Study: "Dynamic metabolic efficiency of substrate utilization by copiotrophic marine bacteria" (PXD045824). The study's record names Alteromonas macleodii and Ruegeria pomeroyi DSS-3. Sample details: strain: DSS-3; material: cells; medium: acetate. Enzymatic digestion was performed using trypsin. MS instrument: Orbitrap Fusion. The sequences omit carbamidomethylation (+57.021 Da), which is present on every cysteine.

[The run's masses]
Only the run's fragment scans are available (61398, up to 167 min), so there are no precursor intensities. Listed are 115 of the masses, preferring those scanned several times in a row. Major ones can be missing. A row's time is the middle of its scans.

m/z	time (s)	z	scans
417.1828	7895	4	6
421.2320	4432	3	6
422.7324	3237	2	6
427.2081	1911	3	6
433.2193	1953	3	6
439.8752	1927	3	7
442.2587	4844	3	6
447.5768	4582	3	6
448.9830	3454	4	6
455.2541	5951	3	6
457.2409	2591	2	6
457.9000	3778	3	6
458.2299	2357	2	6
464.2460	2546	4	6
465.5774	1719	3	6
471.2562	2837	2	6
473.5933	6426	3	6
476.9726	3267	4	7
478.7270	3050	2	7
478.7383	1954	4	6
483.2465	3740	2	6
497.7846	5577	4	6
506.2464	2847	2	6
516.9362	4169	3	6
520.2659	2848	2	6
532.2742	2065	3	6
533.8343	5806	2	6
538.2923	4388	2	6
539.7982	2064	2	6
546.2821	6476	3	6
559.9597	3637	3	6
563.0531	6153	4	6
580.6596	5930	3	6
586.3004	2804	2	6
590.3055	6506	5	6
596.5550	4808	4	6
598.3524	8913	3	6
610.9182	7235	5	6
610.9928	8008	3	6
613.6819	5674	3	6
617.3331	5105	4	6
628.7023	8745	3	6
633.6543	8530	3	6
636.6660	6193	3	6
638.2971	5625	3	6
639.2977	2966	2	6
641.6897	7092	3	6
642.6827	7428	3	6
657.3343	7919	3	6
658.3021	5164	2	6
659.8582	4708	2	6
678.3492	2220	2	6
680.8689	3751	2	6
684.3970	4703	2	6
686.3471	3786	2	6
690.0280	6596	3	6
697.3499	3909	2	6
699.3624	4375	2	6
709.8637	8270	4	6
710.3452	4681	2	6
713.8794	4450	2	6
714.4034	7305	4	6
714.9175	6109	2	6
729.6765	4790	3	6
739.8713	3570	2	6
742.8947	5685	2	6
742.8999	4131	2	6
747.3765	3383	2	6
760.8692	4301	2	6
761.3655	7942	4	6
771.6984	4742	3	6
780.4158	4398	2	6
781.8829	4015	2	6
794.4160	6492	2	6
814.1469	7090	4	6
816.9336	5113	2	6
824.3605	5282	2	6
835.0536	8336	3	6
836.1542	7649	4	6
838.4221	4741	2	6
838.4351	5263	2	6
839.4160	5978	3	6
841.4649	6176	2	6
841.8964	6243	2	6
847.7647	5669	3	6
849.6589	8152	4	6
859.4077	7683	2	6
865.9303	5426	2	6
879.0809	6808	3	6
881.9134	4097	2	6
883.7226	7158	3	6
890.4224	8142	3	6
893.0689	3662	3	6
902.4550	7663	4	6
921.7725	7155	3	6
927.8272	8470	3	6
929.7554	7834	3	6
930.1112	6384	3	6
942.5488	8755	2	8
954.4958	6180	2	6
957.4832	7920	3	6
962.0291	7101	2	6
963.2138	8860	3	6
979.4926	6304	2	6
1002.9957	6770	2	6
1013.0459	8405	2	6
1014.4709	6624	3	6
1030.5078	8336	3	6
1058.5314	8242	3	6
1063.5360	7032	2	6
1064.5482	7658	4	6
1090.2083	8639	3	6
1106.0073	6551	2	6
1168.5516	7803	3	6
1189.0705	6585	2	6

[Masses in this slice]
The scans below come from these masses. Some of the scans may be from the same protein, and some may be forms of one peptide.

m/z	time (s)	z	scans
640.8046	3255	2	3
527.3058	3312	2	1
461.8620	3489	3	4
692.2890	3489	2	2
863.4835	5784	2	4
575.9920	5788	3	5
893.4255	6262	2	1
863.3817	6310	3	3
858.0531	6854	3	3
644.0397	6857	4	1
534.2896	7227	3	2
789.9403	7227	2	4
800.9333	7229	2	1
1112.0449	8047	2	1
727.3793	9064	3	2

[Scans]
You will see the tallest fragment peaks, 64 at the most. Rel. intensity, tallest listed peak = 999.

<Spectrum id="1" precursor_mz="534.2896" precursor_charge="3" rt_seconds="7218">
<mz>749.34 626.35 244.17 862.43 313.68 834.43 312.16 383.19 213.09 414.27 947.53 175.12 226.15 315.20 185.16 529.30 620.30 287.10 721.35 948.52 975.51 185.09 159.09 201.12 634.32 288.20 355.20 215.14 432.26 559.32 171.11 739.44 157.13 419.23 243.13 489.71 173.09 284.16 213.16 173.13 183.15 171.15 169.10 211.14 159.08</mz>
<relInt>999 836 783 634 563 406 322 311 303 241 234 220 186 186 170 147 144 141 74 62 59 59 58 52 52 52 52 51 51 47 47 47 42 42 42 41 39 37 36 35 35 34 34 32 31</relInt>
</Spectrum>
Peak identities: 244.17 [y2 +PK]; 315.20 [y3 +A]; 414.27 [y4 +V]; 529.30 [y5 +D]; 626.35 [y6 +P]; 313.68 [y6 2+]; 739.44 [y7 +L]; 620.30 [b6]; 749.34 [b7 +E]; 862.43 [b8 +L]; 975.51 [b9 +L]; 226.15 [y2-H2O]; 721.35 [a7]; 834.43 [a8]; 169.10 [internal AP]; 171.11 [internal VA]; 183.15 [internal LP-CO]; 185.09 [internal PD-CO]; 185.16 [internal VI-CO]; 211.14 [internal LP]; 213.09 [internal PD]; 213.16 [internal VI]; 215.14 [internal IE-CO]; 243.13 [internal IE]; 312.16 [internal PDV]; 383.19 [internal PDVA]
Proposed peptides:
1. DGNVVIELLPDVAPK with a sodium ion in place of a proton (+21.982 Da) (unlocalised) (prob. 0.90)

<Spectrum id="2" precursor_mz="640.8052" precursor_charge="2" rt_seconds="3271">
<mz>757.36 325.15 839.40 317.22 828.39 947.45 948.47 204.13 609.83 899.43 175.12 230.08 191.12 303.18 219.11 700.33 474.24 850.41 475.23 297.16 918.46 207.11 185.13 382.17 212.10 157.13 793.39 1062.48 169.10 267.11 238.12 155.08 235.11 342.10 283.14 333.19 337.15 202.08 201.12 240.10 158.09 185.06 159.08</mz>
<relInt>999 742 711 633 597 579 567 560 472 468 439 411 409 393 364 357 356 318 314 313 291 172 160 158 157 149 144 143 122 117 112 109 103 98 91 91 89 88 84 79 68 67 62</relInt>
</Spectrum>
Peak identities: 175.12 [y1 +R]; 303.18 [y2 +Q]; 474.24 [y4 +NG]; 700.33 [y6 +PE]; 757.36 [y7 +G]; 828.39 [y8 +A]; 899.43 [y9 +A]; 1062.48 [y10 +Y]; 219.11 [b2 +AF]; 382.17 [b3 +Y]; 158.09 [y1-NH3]; 191.12 [a2]; 297.16 [internal AAGP]
Proposed peptides:
1. AFYAAGPENGQR (prob. 0.99)

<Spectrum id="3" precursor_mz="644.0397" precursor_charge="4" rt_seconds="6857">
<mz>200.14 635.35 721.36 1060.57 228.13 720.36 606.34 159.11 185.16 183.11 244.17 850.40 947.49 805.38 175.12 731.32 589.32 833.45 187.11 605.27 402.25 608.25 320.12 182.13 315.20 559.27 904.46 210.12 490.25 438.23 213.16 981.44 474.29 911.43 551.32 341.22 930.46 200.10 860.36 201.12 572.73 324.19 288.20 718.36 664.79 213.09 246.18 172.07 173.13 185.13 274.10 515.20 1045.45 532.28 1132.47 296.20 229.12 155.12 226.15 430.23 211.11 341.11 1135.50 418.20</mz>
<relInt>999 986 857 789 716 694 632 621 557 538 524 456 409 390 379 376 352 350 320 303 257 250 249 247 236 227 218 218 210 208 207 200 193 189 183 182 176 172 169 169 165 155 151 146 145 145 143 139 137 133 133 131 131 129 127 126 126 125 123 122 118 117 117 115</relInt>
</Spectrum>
Peak identities: 175.12 [y1 +R]; 288.20 [y2 +I]; 402.25 [y3 +N]; 606.34 [y5 +GF]; 721.36 [y6 +D]; 850.40 [y7 +E]; 981.44 [y8 +M]; 213.16 [b2 +VI]; 532.28 [b5 +DGF]; 1135.50 [b11]; 185.16 [a2]; 274.10 [internal TGD]; 320.12 [internal DGF]
Proposed peptides:
1. VIDGFMAQTGDVANGDMEDGFNIR at M+1 (prob. 0.45)
2. VIDGFMAQTGDVAN(+0.98)GDMEDGFNIR (prob. 0.40)
Deamidation and a 13C precursor both add about 1 Da.

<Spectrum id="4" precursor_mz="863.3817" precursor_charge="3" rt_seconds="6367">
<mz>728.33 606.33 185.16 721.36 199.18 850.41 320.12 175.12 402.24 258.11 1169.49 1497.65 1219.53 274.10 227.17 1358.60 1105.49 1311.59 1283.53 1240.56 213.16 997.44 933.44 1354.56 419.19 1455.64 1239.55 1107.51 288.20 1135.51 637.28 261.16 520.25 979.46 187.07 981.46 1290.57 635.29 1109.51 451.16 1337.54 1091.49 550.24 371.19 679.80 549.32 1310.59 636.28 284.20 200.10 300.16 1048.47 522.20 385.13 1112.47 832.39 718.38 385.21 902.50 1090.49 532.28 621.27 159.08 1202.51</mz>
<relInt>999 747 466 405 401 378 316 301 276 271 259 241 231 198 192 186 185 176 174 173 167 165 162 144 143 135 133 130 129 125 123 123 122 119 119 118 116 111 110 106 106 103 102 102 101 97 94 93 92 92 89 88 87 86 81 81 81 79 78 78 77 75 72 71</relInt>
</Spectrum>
Peak identities: 175.12 [y1 +R]; 288.20 [y2 +I]; 402.24 [y3 +N]; 549.32 [y4 +F]; 606.33 [y5 +G]; 721.36 [y6 +D]; 850.41 [y7 +E]; 997.44 [y8 +M(+15.99)]; 1112.47 [y9 +D]; 1169.49 [y10 +G]; 1283.53 [y11 +N]; 1354.56 [y12 +A]; 213.16 [b2 +VI]; 385.21 [b4 +DG]; 532.28 [b5 +F]; 1135.51 [b11]; 832.39 [y7-H2O]; 933.44 [y8-CH4SO]; 1048.47 [y9-CH4SO]; 1105.49 [y10-CH4SO]; 1219.53 [y11-CH4SO]; 1290.57 [y12-CH4SO]; 1337.54 [y12-NH3]; 185.16 [a2]; 1107.51 [a11]; 274.10 [internal TGD]; 320.12 [internal DGF]; 451.16 [internal DGFM]
Proposed peptides:
1. VIDGFMAQTGDVANGDM(+15.99)EDGFNIR (prob. 0.99)

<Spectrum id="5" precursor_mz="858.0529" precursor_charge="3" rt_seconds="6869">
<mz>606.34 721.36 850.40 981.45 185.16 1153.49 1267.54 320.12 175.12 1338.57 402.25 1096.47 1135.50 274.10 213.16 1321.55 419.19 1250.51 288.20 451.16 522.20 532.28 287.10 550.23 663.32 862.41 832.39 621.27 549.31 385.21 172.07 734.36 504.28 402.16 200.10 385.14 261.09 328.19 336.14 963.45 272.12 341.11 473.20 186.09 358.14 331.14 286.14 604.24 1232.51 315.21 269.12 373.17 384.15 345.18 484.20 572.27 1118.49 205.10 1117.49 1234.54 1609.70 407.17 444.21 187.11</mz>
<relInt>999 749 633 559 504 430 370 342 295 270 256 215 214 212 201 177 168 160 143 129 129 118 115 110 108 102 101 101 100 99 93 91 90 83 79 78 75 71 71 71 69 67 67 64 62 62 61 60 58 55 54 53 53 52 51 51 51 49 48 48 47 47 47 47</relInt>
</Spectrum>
Compared with scan 4, this peptide measures about 15.99 Da lighter. Recurring here: scan 4's b11, y1, y2, y3, y4, y5, y6 and y7. Moved by the same mass: that scan's y8 to 981.45, y9 to 1096.47, y10 to 1153.49, y11 to 1267.54, y12 to 1338.57.
Peak identities: 175.12 [y1 +R]; 288.20 [y2 +I]; 402.25 [y3 +N]; 549.31 [y4 +F]; 606.34 [y5 +G]; 721.36 [y6 +D]; 850.40 [y7 +E]; 981.45 [y8 +M]; 1096.47 [y9 +D]; 1153.49 [y10 +G]; 1267.54 [y11 +N]; 1338.57 [y12 +A]; 1609.70 [y15 +GDV]; 213.16 [b2 +VI]; 328.19 [b3 +D]; 532.28 [b5 +GF]; 663.32 [b6 +M]; 734.36 [b7 +A]; 862.41 [b8 +Q]; 963.45 [b9 +T]; 1135.50 [b11 +GD]; 832.39 [y7-H2O]; 1250.51 [y11-NH3]; 1321.55 [y12-NH3]; 1117.49 [b11-H2O]; 1118.49 [b11-NH3]; 185.16 [a2]; 504.28 [a5]; 172.07 [internal NG]; 186.09 [internal AN]; 200.10 [internal AQ]; 205.10 [internal GF]; 261.09 [internal ME]; 272.12 [internal GDV]; 274.10 [internal TGD]; 286.14 [internal IDG]; 287.10 [internal NGD]; 320.12 [internal DGF]; 331.14 [internal MAQ]; 336.14 [internal GFM]; 358.14 [internal ANGD]; 373.17 [internal TGDV]; 402.16 [internal QTGD]; 407.17 [internal GFMA]; 451.16 [internal DGFM]
Proposed peptides:
1. VIDGFMAQTGDVANGDMEDGFNIR (prob. 0.99)

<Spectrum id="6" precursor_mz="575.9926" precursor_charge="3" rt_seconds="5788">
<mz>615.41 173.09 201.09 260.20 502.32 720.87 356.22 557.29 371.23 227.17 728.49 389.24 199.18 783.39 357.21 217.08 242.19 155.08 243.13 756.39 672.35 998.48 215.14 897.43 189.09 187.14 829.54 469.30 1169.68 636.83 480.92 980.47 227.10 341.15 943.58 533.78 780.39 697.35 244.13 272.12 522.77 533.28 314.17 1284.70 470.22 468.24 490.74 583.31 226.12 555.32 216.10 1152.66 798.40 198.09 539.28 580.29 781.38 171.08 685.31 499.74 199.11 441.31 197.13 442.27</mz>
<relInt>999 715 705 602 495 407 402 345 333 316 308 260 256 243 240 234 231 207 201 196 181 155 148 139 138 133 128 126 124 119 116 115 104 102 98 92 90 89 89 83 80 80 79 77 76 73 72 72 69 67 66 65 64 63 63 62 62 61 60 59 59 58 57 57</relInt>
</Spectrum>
Peak identities: 260.20 [y2 +LK]; 389.24 [y3 +E]; 502.32 [y4 +I]; 615.41 [y5 +I]; 728.49 [y6 +I]; 829.54 [y7 +T]; 943.58 [y8 +N]; 1169.68 [y10 +PE]; 1284.70 [y11 +D]; 201.09 [b2 +AE]; 314.17 [b3 +I]; 557.29 [b5 +KD]; 783.39 [b7 +PE]; 897.43 [b8 +N]; 998.48 [b9 +T]; 499.74 [b9 2+]; 242.19 [y2-H2O]; 371.23 [y3-H2O]; 1152.66 [y10-NH3]; 539.28 [b5-H2O]; 980.47 [b9-H2O]; 490.74 [b9-H2O 2+]; 173.09 [a2]; 187.14 [internal TI-CO]; 197.13 [internal TI-H2O]; 198.09 [internal NT-H2O]; 199.11 [internal PE-CO]; 199.18 [internal II-CO]; 215.14 [internal TI]; 216.10 [internal NT]; 227.10 [internal PE]; 227.17 [internal II]; 243.13 [internal EI]; 244.13 [internal KD]; 341.15 [internal PEN]; 356.22 [internal IIE]; 357.21 [internal IKD]; 441.31 [internal TIII]; 469.30 [internal IIIE]; 470.22 [internal KDPE]
Proposed peptides:
1. AEIKDPENTIIIELK (prob. 0.99)

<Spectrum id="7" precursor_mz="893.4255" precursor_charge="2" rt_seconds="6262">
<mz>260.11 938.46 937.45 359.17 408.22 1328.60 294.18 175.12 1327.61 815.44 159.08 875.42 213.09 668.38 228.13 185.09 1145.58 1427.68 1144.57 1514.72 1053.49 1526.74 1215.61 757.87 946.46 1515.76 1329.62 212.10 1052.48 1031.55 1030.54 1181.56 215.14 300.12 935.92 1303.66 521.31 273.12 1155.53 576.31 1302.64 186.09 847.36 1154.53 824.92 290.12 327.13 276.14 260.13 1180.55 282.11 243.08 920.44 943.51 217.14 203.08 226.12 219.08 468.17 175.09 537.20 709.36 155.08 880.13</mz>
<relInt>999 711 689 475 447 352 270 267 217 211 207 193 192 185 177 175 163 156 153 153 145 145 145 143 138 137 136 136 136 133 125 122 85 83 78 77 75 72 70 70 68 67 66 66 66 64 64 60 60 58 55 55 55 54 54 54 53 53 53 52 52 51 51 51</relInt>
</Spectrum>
Peak identities: 294.18 [y2 +FK]; 408.22 [y3 +N]; 521.31 [y4 +I]; 668.38 [y5 +F]; 815.44 [y6 +F]; 943.51 [y7 +Q]; 1030.54 [y8 +S]; 1144.57 [y9 +N]; 1215.61 [y10 +A]; 1302.64 [y11 +S]; 159.08 [b2 +SA]; 273.12 [b3 +N]; 1031.55 [y8 M+1]; 1145.58 [y9 M+1]
Proposed peptides:
1. SANPNSANSQFFINFK (prob. 0.90)

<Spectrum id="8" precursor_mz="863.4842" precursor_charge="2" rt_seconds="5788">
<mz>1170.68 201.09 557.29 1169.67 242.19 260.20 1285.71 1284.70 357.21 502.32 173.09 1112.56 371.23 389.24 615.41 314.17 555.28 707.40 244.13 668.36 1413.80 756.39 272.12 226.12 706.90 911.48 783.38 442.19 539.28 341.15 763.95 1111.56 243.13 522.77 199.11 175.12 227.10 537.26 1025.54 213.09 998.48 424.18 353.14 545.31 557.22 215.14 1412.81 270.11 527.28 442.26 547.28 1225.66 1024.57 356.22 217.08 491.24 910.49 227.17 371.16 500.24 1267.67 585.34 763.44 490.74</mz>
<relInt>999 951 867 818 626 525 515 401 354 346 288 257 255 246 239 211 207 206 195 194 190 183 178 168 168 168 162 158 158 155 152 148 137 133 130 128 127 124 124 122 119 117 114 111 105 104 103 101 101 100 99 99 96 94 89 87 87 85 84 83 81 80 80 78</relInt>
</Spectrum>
Same neutral mass as scan 6, at another charge and at about the same time. Recurring here: scan 6's b7, b9, y2, y3, y4, y5, y10 and y11.
Peak identities: 260.20 [y2 +LK]; 389.24 [y3 +E]; 502.32 [y4 +I]; 615.41 [y5 +I]; 1169.67 [y10]; 585.34 [y10 2+]; 1284.70 [y11 +D]; 1412.81 [y12 +K]; 706.90 [y12 2+]; 763.44 [y13 2+ +I]; 201.09 [b2 +AE]; 314.17 [b3 +I]; 442.26 [b4 +K]; 557.29 [b5 +D]; 783.38 [b7 +PE]; 998.48 [b9 +NT]; 1111.56 [b10 +I]; 242.19 [y2-H2O]; 371.23 [y3-H2O]; 1267.67 [y11-NH3]; 539.28 [b5-H2O]; 490.74 [b9-H2O 2+]; 547.28 [b10-H2O 2+]; 173.09 [a2]; 199.11 [internal PE-CO]; 213.09 [internal DP]; 215.14 [internal TI]; 227.10 [internal PE]; 227.17 [internal II]; 243.13 [internal EI]; 244.13 [internal KD]; 341.15 [internal PEN]; 356.22 [internal IIE]; 357.21 [internal IKD]; 442.19 [internal PENT]; 555.28 [internal PENTI]; 668.36 [internal PENTII]; 491.24 [b9-H2O 2+ M+1]; 707.40 [y12 2+ M+1]; 1170.68 [y10 M+1]; 1285.71 [y11 M+1]
Proposed peptides:
1. AEIKDPENTIIIELK (prob. 0.99)

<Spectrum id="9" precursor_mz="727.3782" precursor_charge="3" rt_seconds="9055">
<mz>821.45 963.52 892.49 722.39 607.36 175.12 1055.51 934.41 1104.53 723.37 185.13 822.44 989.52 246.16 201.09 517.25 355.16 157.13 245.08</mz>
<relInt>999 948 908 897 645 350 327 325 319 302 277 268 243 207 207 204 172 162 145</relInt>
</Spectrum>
Peak identities: 175.12 [y1 +R]; 246.16 [y2 +A]; 607.36 [y5 +TFL]; 722.39 [y6 +D]; 821.45 [y7 +V]; 892.49 [y8 +A]; 963.52 [y9 +A]; 934.41 [b8]; 1104.53 [b10 +VA]; 157.13 [internal AL-CO]; 185.13 [internal AL]; 201.09 [internal AE]; 245.08 [internal DE]
Proposed peptides:
1. FTQAEIDEVALAAVDTFLAR (prob. 0.90)

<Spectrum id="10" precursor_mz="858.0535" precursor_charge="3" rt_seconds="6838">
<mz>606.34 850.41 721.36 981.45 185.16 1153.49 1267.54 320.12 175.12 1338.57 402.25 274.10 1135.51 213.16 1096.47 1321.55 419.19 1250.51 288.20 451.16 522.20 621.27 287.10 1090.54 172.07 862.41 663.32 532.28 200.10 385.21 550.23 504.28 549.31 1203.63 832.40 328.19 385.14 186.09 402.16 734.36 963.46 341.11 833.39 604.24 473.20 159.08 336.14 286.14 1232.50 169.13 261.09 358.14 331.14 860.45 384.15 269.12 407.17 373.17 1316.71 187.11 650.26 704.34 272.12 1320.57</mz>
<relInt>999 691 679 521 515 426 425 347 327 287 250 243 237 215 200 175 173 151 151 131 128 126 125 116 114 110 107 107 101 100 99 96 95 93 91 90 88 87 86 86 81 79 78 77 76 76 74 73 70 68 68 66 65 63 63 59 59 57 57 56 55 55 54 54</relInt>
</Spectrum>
Same precursor as scan 5. Shared peaks include that scan's y5, y6, y7, y8, y9, y10, y11 and y12.
Peak identities: 175.12 [y1 +R]; 288.20 [y2 +I]; 402.25 [y3 +N]; 549.31 [y4 +F]; 606.34 [y5 +G]; 721.36 [y6 +D]; 850.41 [y7 +E]; 981.45 [y8 +M]; 1096.47 [y9 +D]; 1153.49 [y10 +G]; 1267.54 [y11 +N]; 1338.57 [y12 +A]; 213.16 [b2 +VI]; 328.19 [b3 +D]; 532.28 [b5 +GF]; 663.32 [b6 +M]; 734.36 [b7 +A]; 862.41 [b8 +Q]; 963.46 [b9 +T]; 1135.51 [b11 +GD]; 704.34 [y6-NH3]; 832.40 [y7-H2O]; 1250.51 [y11-NH3]; 1320.57 [y12-H2O]; 1321.55 [y12-NH3]; 185.16 [a2]; 504.28 [a5]; 159.08 [internal TG]; 172.07 [internal NG]; 186.09 [internal AN]; 200.10 [internal AQ]; 261.09 [internal ME]; 272.12 [internal GDV]; 274.10 [internal TGD]; 286.14 [internal IDG]; 287.10 [internal NGD]; 320.12 [internal DGF]; 331.14 [internal MAQ]; 336.14 [internal GFM]; 358.14 [internal ANGD]; 373.17 [internal TGDV]; 402.16 [internal QTGD]; 407.17 [internal GFMA]; 451.16 [internal DGFM]
Proposed peptides:
1. VIDGFMAQTGDVANGDMEDGFNIR (prob. 0.99)

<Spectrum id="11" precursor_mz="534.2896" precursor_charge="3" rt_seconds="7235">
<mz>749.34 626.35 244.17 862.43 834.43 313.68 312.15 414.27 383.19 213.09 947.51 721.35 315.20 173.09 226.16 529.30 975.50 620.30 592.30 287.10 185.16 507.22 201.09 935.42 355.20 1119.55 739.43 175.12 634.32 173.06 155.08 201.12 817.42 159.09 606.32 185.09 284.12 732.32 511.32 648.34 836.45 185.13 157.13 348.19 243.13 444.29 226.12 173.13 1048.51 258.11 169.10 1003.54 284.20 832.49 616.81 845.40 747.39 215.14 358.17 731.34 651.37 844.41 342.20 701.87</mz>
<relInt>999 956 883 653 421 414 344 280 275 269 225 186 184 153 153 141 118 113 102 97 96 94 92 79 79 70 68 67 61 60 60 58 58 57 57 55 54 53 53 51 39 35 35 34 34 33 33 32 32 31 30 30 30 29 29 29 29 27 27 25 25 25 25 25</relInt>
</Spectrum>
The same precursor as scan 1 and at about the same time. A modification may sit on another residue here, which would move the fragments between the two sites. Shared peaks include scan 1's b9, y2, y3, y4, y5, y6, y6 2+ and y7.
Peak identities: 244.17 [y2 +PK]; 315.20 [y3 +A]; 414.27 [y4 +V]; 529.30 [y5 +D]; 626.35 [y6 +P]; 313.68 [y6 2+]; 739.43 [y7 +L]; 1003.54 [y9 +E(+21.98)L]; 173.06 [b2 +DG]; 287.10 [b3 +N]; 749.34 [b7]; 862.43 [b8 +L]; 975.50 [b9 +L]; 226.16 [y2-H2O]; 732.32 [b7-NH3]; 844.41 [b8-H2O]; 845.40 [b8-NH3]; 721.35 [a7]; 834.43 [a8]; 947.51 [a9]; 169.10 [internal AP]; 185.09 [internal PD-CO]; 213.09 [internal PD]; 312.15 [internal PDV]; 383.19 [internal PDVA]
Proposed peptides:
1. DGNVVIELLPDVAPK with a sodium ion in place of a proton (+21.982 Da) (unlocalised) (prob. 0.90)

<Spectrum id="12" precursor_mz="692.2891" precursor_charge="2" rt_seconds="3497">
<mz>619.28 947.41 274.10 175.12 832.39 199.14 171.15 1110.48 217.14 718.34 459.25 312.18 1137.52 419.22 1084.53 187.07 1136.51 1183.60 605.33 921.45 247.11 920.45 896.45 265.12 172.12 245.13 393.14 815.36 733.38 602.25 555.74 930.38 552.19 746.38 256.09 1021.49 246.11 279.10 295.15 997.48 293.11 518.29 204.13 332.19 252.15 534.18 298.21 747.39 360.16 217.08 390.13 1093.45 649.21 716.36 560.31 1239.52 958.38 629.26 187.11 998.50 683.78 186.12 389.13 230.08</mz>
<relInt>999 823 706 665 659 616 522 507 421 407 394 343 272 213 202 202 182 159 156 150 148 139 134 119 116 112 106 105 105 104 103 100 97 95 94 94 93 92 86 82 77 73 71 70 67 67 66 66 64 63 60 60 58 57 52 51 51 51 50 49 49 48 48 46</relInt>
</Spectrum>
Peak identities: 175.12 [y1 +R]; 312.18 [y2 +H]; 459.25 [y3 +F]; 619.28 [y4 +C]; 718.34 [y5 +V]; 832.39 [y6 +N]; 947.41 [y7 +D]; 1110.48 [y8 +Y]; 555.74 [y8 2+]; 1239.52 [y9 +E]; 274.10 [b3 +SGE]; 552.19 [b5 +YD]; 295.15 [y2-NH3]; 602.25 [y4-NH3]; 815.36 [y6-NH3]; 930.38 [y7-NH3]; 1093.45 [y8-NH3]; 256.09 [b3-H2O]; 534.18 [b5-H2O]; 649.21 [b6-NH3]; 246.11 [a3]; 683.78 [precursor-NH3 2+]; 187.07 [internal GE]; 230.08 [internal DN]; 265.12 [internal EY-CO]; 279.10 [internal YD]; 293.11 [internal EY]; 393.14 [internal YDN]
Proposed peptides:
1. SGEYDNVCFHR (prob. 0.99)
Likely co-fragmented peptide: VVVSTYQSVSGAGK (2+), giving 199.14 [b2]; 204.13 [y2]; 298.21 [b3]; 332.19 [y4]; 419.22 [y5]; 518.29 [y6]; 605.33 [y7]; 733.38 [y8]; 896.45 [y9]; 1084.53 [y11]; 1183.60 [y12]

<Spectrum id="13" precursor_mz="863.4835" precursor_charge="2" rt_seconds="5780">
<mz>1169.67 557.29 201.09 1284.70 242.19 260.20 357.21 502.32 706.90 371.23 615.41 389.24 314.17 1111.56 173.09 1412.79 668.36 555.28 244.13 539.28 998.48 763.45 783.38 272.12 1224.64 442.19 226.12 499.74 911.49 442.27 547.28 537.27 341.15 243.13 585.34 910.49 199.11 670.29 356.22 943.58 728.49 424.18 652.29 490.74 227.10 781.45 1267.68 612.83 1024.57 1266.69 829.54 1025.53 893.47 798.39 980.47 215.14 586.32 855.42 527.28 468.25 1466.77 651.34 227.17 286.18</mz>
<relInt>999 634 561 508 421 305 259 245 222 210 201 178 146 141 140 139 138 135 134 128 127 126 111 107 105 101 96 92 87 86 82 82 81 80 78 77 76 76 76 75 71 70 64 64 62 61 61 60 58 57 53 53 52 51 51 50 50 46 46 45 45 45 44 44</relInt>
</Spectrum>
The same precursor as scan 8 and at about the same time. Shared peaks include scan 8's y4, y5, y10, y10 2+, y11, y12, y12 2+ and y13 2+.
Peak identities: 260.20 [y2 +LK]; 389.24 [y3 +E]; 502.32 [y4 +I]; 615.41 [y5 +I]; 728.49 [y6 +I]; 829.54 [y7 +T]; 943.58 [y8 +N]; 1169.67 [y10 +PE]; 585.34 [y10 2+]; 1284.70 [y11 +D]; 1412.79 [y12 +K]; 706.90 [y12 2+]; 763.45 [y13 2+ +I]; 201.09 [b2 +AE]; 314.17 [b3 +I]; 442.27 [b4 +K]; 557.29 [b5 +D]; 783.38 [b7 +PE]; 998.48 [b9 +NT]; 499.74 [b9 2+]; 1111.56 [b10 +I]; 1224.64 [b11 +I]; 612.83 [b11 2+]; 1466.77 [b13 +IE]; 242.19 [y2-H2O]; 371.23 [y3-H2O]; 1266.69 [y11-H2O]; 1267.68 [y11-NH3]; 539.28 [b5-H2O]; 980.47 [b9-H2O]; 490.74 [b9-H2O 2+]; 547.28 [b10-H2O 2+]; 173.09 [a2]; 286.18 [a3]; 199.11 [internal PE-CO]; 215.14 [internal TI]; 227.10 [internal PE]; 227.17 [internal II]; 243.13 [internal EI]; 244.13 [internal KD]; 341.15 [internal PEN]; 356.22 [internal IIE]; 357.21 [internal IKD]; 442.19 [internal PENT]; 555.28 [internal PENTI]; 668.36 [internal PENTII]
Proposed peptides:
1. AEIKDPENTIIIELK (prob. 0.99)

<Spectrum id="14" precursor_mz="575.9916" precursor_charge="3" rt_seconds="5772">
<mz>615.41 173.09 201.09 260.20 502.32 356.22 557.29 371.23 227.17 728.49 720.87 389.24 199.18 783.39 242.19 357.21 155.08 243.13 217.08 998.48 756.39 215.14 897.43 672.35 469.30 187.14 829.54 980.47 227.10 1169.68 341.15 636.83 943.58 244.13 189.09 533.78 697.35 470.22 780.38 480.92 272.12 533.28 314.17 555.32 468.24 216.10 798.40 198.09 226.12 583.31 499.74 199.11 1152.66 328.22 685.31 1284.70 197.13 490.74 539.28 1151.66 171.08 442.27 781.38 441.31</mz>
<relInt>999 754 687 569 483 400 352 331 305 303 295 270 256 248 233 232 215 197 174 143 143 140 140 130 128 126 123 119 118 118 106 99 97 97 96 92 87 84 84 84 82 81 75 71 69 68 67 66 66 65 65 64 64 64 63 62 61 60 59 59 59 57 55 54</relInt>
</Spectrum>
The same neutral mass as scan 13, at another charge and at about the same time. Shared peaks include that scan's y3, y4, y5, y6, y7, y8, y10 and y11.
Peak identities: 260.20 [y2 +LK]; 389.24 [y3 +E]; 502.32 [y4 +I]; 615.41 [y5 +I]; 728.49 [y6 +I]; 829.54 [y7 +T]; 943.58 [y8 +N]; 1169.68 [y10 +PE]; 1284.70 [y11 +D]; 201.09 [b2 +AE]; 314.17 [b3 +I]; 442.27 [b4 +K]; 557.29 [b5 +D]; 783.39 [b7 +PE]; 897.43 [b8 +N]; 998.48 [b9 +T]; 499.74 [b9 2+]; 242.19 [y2-H2O]; 371.23 [y3-H2O]; 1151.66 [y10-H2O]; 1152.66 [y10-NH3]; 539.28 [b5-H2O]; 980.47 [b9-H2O]; 490.74 [b9-H2O 2+]; 173.09 [a2]; 187.14 [internal TI-CO]; 197.13 [internal TI-H2O]; 198.09 [internal NT-H2O]; 199.11 [internal PE-CO]; 199.18 [internal II-CO]; 215.14 [internal TI]; 216.10 [internal NT]; 227.10 [internal PE]; 227.17 [internal II]; 243.13 [internal EI]; 244.13 [internal KD]; 328.22 [internal TII]; 341.15 [internal PEN]; 356.22 [internal IIE]; 357.21 [internal IKD]; 441.31 [internal TIII]; 469.30 [internal IIIE]; 470.22 [internal KDPE]
Proposed peptides:
1. AEIKDPENTIIIELK (prob. 0.99)

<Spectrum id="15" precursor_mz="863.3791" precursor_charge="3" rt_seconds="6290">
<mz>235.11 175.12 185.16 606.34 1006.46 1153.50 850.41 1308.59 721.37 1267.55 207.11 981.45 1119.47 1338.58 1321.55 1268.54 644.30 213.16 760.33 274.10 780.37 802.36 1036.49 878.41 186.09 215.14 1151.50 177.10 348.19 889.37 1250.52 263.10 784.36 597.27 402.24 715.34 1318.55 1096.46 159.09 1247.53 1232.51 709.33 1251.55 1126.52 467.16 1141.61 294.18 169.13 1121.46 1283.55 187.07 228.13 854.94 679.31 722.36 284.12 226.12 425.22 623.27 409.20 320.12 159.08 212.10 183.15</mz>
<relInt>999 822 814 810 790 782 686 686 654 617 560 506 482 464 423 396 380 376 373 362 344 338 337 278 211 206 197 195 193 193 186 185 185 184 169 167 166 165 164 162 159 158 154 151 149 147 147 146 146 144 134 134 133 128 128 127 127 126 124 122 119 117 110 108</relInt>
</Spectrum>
Same precursor as scan 4. A modification may sit on another residue here, which would move the fragments between the two sites. Shared peaks include that scan's b2, y1, y3, y5, y6 and y7.
Peak identities: 175.12 [y1 +R]; 402.24 [y3 +NI]; 606.34 [y5 +GF]; 721.37 [y6 +D]; 850.41 [y7 +E]; 981.45 [y8 +M]; 1096.46 [y9 +D]; 1153.50 [y10 +G]; 1267.55 [y11 +N]; 1338.58 [y12 +A]; 213.16 [b2 +VI]; 679.31 [b6]; 878.41 [b8 +AQ]; 1036.49 [b10 +TG]; 1151.50 [b11 +D]; 1250.52 [y11-NH3]; 1321.55 [y12-NH3]; 185.16 [a2]; 159.08 [internal TG]; 186.09 [internal AN]; 228.13 [internal NI]; 274.10 [internal TGD]; 320.12 [internal DGF]
Proposed peptides:
1. VIDGFM(+15.99)AQTGDVANGDMEDGFNIR (prob. 0.90)

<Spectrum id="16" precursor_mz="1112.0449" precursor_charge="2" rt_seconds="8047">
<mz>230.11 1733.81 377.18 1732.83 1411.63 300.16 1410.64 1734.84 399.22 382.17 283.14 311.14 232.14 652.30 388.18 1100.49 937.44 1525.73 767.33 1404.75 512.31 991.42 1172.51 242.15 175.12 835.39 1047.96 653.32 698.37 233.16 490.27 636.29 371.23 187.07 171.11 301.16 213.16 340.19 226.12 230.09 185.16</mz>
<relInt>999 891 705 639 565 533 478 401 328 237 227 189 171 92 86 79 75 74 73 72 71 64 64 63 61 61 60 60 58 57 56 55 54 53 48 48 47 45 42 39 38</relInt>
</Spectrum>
Peak identities: 636.29 [y5]; 1410.64 [y12]; 187.07 [b2 +GE]; 300.16 [b3 +L]; 399.22 [b4 +V]; 512.31 [b5 +I]; 698.37 [b7 +AD]; 371.23 [a4]; 1411.63 [y12 M+1]
Proposed peptides:
1. GELVIADIPMAAEQFSELCK at M+2 (prob. 0.75)

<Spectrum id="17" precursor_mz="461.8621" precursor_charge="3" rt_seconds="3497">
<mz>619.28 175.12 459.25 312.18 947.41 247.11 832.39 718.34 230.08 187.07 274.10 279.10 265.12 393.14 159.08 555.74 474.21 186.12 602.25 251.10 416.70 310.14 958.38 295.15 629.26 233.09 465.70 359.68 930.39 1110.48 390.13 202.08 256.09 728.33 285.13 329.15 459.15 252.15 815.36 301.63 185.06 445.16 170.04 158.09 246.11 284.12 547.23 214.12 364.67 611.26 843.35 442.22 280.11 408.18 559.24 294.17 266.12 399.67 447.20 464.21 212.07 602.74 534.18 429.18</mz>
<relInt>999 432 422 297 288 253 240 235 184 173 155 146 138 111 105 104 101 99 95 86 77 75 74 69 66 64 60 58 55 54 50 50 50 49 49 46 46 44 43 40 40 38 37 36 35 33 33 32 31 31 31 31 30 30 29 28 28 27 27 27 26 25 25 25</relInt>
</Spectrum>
The same neutral mass as scan 12, at another charge and at about the same time. Recurring here: scan 12's y2, y3, y4, y5, y6, y7, y8 and y8 2+.
Peak identities: 175.12 [y1 +R]; 312.18 [y2 +H]; 459.25 [y3 +F]; 619.28 [y4 +C]; 310.14 [y4 2+]; 718.34 [y5 +V]; 359.68 [y5 2+]; 832.39 [y6 +N]; 416.70 [y6 2+]; 947.41 [y7 +D]; 474.21 [y7 2+]; 1110.48 [y8 +Y]; 555.74 [y8 2+]; 274.10 [b3 +SGE]; 158.09 [y1-NH3]; 294.17 [y2-H2O]; 295.15 [y2-NH3]; 442.22 [y3-NH3]; 602.25 [y4-NH3]; 301.63 [y4-NH3 2+]; 815.36 [y6-NH3]; 408.18 [y6-NH3 2+]; 930.39 [y7-NH3]; 465.70 [y7-NH3 2+]; 547.23 [y8-NH3 2+]; 611.26 [y9-H2O 2+]; 256.09 [b3-H2O]; 534.18 [b5-H2O]; 246.11 [a3]; 159.08 [internal GE-CO]; 186.12 [internal NV-CO]; 187.07 [internal GE]; 202.08 [internal DN-CO]; 214.12 [internal NV]; 230.08 [internal DN]; 251.10 [internal YD-CO]; 279.10 [internal YD]; 285.13 [internal FH]; 329.15 [internal DNV]; 393.14 [internal YDN]; 445.16 [internal CFH]
Proposed peptides:
1. SGEYDNVCFHR (prob. 0.99)

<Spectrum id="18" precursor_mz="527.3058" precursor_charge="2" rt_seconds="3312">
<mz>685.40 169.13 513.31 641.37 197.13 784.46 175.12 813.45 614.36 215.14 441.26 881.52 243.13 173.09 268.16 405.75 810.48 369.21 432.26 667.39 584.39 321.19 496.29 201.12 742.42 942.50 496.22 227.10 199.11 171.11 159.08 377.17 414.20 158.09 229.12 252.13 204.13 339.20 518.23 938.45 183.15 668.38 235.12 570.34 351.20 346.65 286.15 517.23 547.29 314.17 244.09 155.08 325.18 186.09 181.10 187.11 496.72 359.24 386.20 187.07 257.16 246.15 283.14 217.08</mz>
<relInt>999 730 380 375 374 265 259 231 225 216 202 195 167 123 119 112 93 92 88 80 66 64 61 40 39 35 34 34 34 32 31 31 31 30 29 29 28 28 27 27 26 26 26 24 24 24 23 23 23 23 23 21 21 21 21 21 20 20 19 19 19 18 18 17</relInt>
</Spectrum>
Peak identities: 175.12 [y1 +R]; 513.31 [y4 +PLQ]; 614.36 [y5 +T]; 685.40 [y6 +A]; 784.46 [y7 +V]; 881.52 [y8 +P]; 441.26 [y8 2+]; 173.09 [b2 +AT]; 369.21 [b4 +PV]; 158.09 [y1-NH3]; 286.15 [y2-NH3]; 496.29 [y4-NH3]; 667.39 [y6-H2O]; 432.26 [y8-H2O 2+]; 155.08 [b2-H2O]; 252.13 [b3-H2O]; 351.20 [b4-H2O]; 169.13 [internal PV-CO]; 171.11 [internal VA]; 181.10 [internal TP-H2O]; 197.13 [internal PV]; 199.11 [internal TP]; 268.16 [internal PVA]; 339.20 [internal PLQ]
Proposed peptides:
1. ATPVATPLQR (prob. 0.99)
Likely co-fragmented peptide: LEATPGQLAR (2+), giving 243.13 [b2]; 246.15 [y2]; 314.17 [b3]; 359.24 [y3]; 641.37 [y6]; 742.42 [y7]; 813.45 [y8]; 942.50 [y9]

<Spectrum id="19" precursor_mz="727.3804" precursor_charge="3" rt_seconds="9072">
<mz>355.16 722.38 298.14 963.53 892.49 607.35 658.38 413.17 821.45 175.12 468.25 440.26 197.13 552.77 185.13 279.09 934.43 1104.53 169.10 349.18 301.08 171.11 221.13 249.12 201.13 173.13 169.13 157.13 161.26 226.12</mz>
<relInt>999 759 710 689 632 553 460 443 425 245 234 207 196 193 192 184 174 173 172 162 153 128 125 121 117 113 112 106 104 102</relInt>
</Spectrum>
Same precursor as scan 9 and at about the same time. Shared peaks include that scan's b8, b10, y1, y5, y6, y7, y8 and y9.
Peak identities: 175.12 [y1 +R]; 607.35 [y5]; 722.38 [y6 +D]; 821.45 [y7 +V]; 892.49 [y8 +A]; 963.53 [y9 +A]; 249.12 [b2 +FT]; 934.43 [b8]; 1104.53 [b10 +VA]; 221.13 [a2]; 157.13 [internal AL-CO]; 171.11 [internal VA]; 185.13 [internal AL]
Proposed peptides:
1. FTQAEIDEVALAAVDTFLAR (prob. 0.90)

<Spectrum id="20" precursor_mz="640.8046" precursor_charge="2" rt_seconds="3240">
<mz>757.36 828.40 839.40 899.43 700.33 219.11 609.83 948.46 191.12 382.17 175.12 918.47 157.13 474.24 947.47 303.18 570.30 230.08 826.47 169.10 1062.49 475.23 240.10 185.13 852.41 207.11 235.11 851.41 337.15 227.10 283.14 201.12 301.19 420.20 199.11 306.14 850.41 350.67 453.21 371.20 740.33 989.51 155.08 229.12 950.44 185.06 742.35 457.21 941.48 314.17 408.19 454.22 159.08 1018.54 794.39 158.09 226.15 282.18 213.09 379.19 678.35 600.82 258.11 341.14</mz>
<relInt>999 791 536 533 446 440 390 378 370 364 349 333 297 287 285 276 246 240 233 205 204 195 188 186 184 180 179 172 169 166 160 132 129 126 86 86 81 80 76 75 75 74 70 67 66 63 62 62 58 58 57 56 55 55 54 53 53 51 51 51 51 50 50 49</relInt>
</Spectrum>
The same precursor as scan 2. Recurring here: scan 2's y1, y2, y4, y6, y7, y8, y9 and y10.
Peak identities: 175.12 [y1 +R]; 303.18 [y2 +Q]; 474.24 [y4 +NG]; 700.33 [y6 +PE]; 350.67 [y6 2+]; 757.36 [y7 +G]; 379.19 [y7 2+]; 828.40 [y8 +A]; 899.43 [y9 +A]; 1062.49 [y10 +Y]; 219.11 [b2 +AF]; 382.17 [b3 +Y]; 453.21 [b4 +A]; 158.09 [y1-NH3]; 457.21 [y4-NH3]; 740.33 [y7-NH3]; 191.12 [a2]; 155.08 [internal GP]; 199.11 [internal PE-CO]; 207.11 [internal YA-CO]; 227.10 [internal PE]; 235.11 [internal YA]; 306.14 [internal YAA]; 341.14 [internal PEN]
Proposed peptides:
1. AFYAAGPENGQR (prob. 0.99)

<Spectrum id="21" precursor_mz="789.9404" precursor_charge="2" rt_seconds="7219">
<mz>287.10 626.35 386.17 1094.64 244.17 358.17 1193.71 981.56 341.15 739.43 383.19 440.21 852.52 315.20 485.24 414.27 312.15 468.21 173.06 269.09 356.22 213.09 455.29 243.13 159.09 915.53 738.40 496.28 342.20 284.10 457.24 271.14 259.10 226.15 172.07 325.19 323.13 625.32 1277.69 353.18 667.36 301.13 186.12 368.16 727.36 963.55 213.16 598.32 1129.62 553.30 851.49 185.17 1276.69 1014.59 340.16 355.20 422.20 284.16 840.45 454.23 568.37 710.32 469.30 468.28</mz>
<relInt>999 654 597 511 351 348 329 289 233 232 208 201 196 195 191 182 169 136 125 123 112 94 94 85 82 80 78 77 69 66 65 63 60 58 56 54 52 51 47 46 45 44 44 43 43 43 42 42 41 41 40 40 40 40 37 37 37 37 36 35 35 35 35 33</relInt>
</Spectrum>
Compared with scan 1, this peptide measures about 21.98 Da lighter. The peaks in common include that scan's y2, y3, y4, y6 and y7. Moved by the same mass: that scan's b6 to 598.32, b7 to 727.36, b8 to 840.45.
Peak identities: 244.17 [y2 +PK]; 315.20 [y3 +A]; 414.27 [y4 +V]; 626.35 [y6 +PD]; 739.43 [y7 +L]; 852.52 [y8 +L]; 981.56 [y9 +E]; 1094.64 [y10 +I]; 1193.71 [y11 +V]; 173.06 [b2 +DG]; 287.10 [b3 +N]; 386.17 [b4 +V]; 485.24 [b5 +V]; 598.32 [b6 +I]; 727.36 [b7 +E]; 840.45 [b8 +L]; 226.15 [y2-H2O]; 963.55 [y9-H2O]; 269.09 [b3-H2O]; 368.16 [b4-H2O]; 468.21 [b5-NH3]; 259.10 [a3]; 358.17 [a4]; 457.24 [a5]; 172.07 [internal GN]; 185.17 [internal VI-CO]; 213.09 [internal PD]; 213.16 [internal VI]; 243.13 [internal IE]; 271.14 [internal GNV]; 312.15 [internal PDV]; 342.20 [internal VIE]; 356.22 [internal IEL]; 383.19 [internal PDVA]; 455.29 [internal VIEL]; 469.30 [internal IELL]
Proposed peptides:
1. DGNVVIELLPDVAPK (prob. 0.99)

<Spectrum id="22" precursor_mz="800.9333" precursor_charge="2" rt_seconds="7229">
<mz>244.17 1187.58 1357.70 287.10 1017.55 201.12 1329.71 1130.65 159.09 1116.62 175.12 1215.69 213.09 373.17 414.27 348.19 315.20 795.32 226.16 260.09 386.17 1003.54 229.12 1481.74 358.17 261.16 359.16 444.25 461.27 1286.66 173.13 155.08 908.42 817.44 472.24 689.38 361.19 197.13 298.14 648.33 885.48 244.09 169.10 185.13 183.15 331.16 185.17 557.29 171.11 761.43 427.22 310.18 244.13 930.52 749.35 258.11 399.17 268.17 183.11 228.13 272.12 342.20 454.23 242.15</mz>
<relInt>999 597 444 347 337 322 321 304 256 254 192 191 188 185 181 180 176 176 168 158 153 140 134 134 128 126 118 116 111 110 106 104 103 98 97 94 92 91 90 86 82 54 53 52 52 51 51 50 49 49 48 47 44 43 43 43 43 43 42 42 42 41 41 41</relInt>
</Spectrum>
The same neutral mass as scan 1, in a different charge state and at about the same time. A modification may sit on another residue here, which would move the fragments between the two sites. Recurring here: that scan's y2, y3 and y4.
Peak identities: 244.17 [y2 +PK]; 315.20 [y3 +A]; 414.27 [y4 +V]; 648.33 [y6 +PD(+21.98)]; 761.43 [y7 +L]; 1003.54 [y9 +EL]; 1116.62 [y10 +I]; 1215.69 [y11 +V]; 287.10 [b3 +DGN]; 386.17 [b4 +V]; 1187.58 [b11]; 1286.66 [b12 +V]; 1357.70 [b13 +A]; 226.16 [y2-H2O]; 358.17 [a4]; 1329.71 [a13]; 268.17 [internal VAP]; 342.20 [internal VIE]
Proposed peptides:
1. DGNVVIELLPDVAPK and a sodium ion in place of a proton (+21.982 Da), position not fixed by the fragments (prob. 0.90)

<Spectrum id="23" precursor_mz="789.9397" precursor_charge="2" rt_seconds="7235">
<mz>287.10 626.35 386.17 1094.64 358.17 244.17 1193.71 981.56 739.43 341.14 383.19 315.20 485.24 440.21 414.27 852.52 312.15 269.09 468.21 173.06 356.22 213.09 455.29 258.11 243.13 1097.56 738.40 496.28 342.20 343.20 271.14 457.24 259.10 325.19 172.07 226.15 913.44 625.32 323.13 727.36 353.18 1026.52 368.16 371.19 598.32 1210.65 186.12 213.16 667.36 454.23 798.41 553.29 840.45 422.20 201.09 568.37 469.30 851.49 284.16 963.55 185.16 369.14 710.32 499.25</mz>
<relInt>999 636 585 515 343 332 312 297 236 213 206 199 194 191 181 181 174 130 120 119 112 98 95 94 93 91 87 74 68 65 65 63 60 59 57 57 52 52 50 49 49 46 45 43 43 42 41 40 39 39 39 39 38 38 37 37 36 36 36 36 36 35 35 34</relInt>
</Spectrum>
The same precursor as scan 21 and at about the same time. Recurring here: scan 21's y3, y4, y6, y7, y8, y9, y10 and y11.
Peak identities: 244.17 [y2 +PK]; 315.20 [y3 +A]; 414.27 [y4 +V]; 626.35 [y6 +PD]; 739.43 [y7 +L]; 852.52 [y8 +L]; 981.56 [y9 +E]; 1094.64 [y10 +I]; 1193.71 [y11 +V]; 173.06 [b2 +DG]; 287.10 [b3 +N]; 386.17 [b4 +V]; 485.24 [b5 +V]; 598.32 [b6 +I]; 727.36 [b7 +E]; 840.45 [b8 +L]; 226.15 [y2-H2O]; 963.55 [y9-H2O]; 269.09 [b3-H2O]; 368.16 [b4-H2O]; 369.14 [b4-NH3]; 468.21 [b5-NH3]; 259.10 [a3]; 358.17 [a4]; 457.24 [a5]; 172.07 [internal GN]; 185.16 [internal VI-CO]; 213.09 [internal PD]; 213.16 [internal VI]; 243.13 [internal IE]; 271.14 [internal GNV]; 312.15 [internal PDV]; 342.20 [internal VIE]; 356.22 [internal IEL]; 383.19 [internal PDVA]; 455.29 [internal VIEL]; 469.30 [internal IELL]
Proposed peptides:
1. DGNVVIELLPDVAPK (prob. 0.99)
Likely co-fragmented peptide: AEGLIAIDGVYNAFK (2+), giving 201.09 [b2]; 258.11 [b3]; 371.19 [b4]; 798.41 [y7]; 913.44 [y8]; 1026.52 [y9]; 1097.56 [y10]; 1210.65 [y11]

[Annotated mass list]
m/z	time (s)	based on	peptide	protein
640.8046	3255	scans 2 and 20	AFYAAGPENGQR	Transcriptional regulator, TetR family (Q5LLT0)
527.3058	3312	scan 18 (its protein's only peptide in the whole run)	ATPVATPLQR	Thioredoxin-like fold domain-containing protein (Q5LMS6) (rests on one peptide)
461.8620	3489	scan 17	SGEYDNVCFHR	Peptidyl-prolyl cis-trans isomerase (Q5LR95)
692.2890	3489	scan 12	SGEYDNVCFHR	Peptidyl-prolyl cis-trans isomerase (Q5LR95)
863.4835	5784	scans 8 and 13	AEIKDPENTIIIELK	Peptidyl-prolyl cis-trans isomerase (Q5LR95)
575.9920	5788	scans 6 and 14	AEIKDPENTIIIELK	Peptidyl-prolyl cis-trans isomerase (Q5LR95)
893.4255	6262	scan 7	SANPNSANSQFFINFK	a variant or close relative of Peptidyl-prolyl cis-trans isomerase (Q5LR95)
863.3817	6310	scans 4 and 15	VIDGFMAQTGDVANGDM(+15.99)EDGFNIR	Peptidyl-prolyl cis-trans isomerase (Q5LR95)
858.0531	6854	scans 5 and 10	VIDGFMAQTGDVANGDMEDGFNIR	Peptidyl-prolyl cis-trans isomerase (Q5LR95)
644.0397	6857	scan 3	VIDGFMAQTGDVANGDMEDGFNIR at M+1 (uncertain)	Peptidyl-prolyl cis-trans isomerase (Q5LR95)
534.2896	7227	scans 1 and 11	DGNVVIELLPDVAPK with a sodium ion in place of a proton (+21.982 Da); the site is not settled	Peptidyl-prolyl cis-trans isomerase (Q5LR95)
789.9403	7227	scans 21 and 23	DGNVVIELLPDVAPK	Peptidyl-prolyl cis-trans isomerase (Q5LR95)
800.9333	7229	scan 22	DGNVVIELLPDVAPK + a sodium ion in place of a proton (+21.982 Da) (site open)	Peptidyl-prolyl cis-trans isomerase (Q5LR95)
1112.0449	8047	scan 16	GELVIADIPMAAEQFSELCK at M+2 (uncertain)	Transcriptional regulator, TetR family (Q5LLT0), if the peptide is right
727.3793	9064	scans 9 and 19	FTQAEIDEVALAAVDTFLAR	Transcriptional regulator, TetR family (Q5LLT0)

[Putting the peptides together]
- Scans 1, 3, 4, 5, 6, 7, 8, 10, 11, 12, 13, 14, 15, 17, 21, 22 and 23: 5 peptides of Peptidyl-prolyl cis-trans isomerase (SPO2234, Q5LR95) or of its close relatives.
- Scans 2, 9, 19 and 20: 2 peptides of Transcriptional regulator, TetR family (SPO3841, Q5LLT0). These scans cover residues 125-136 and 183-202 of its 205 residues. Scan 16 may belong here too.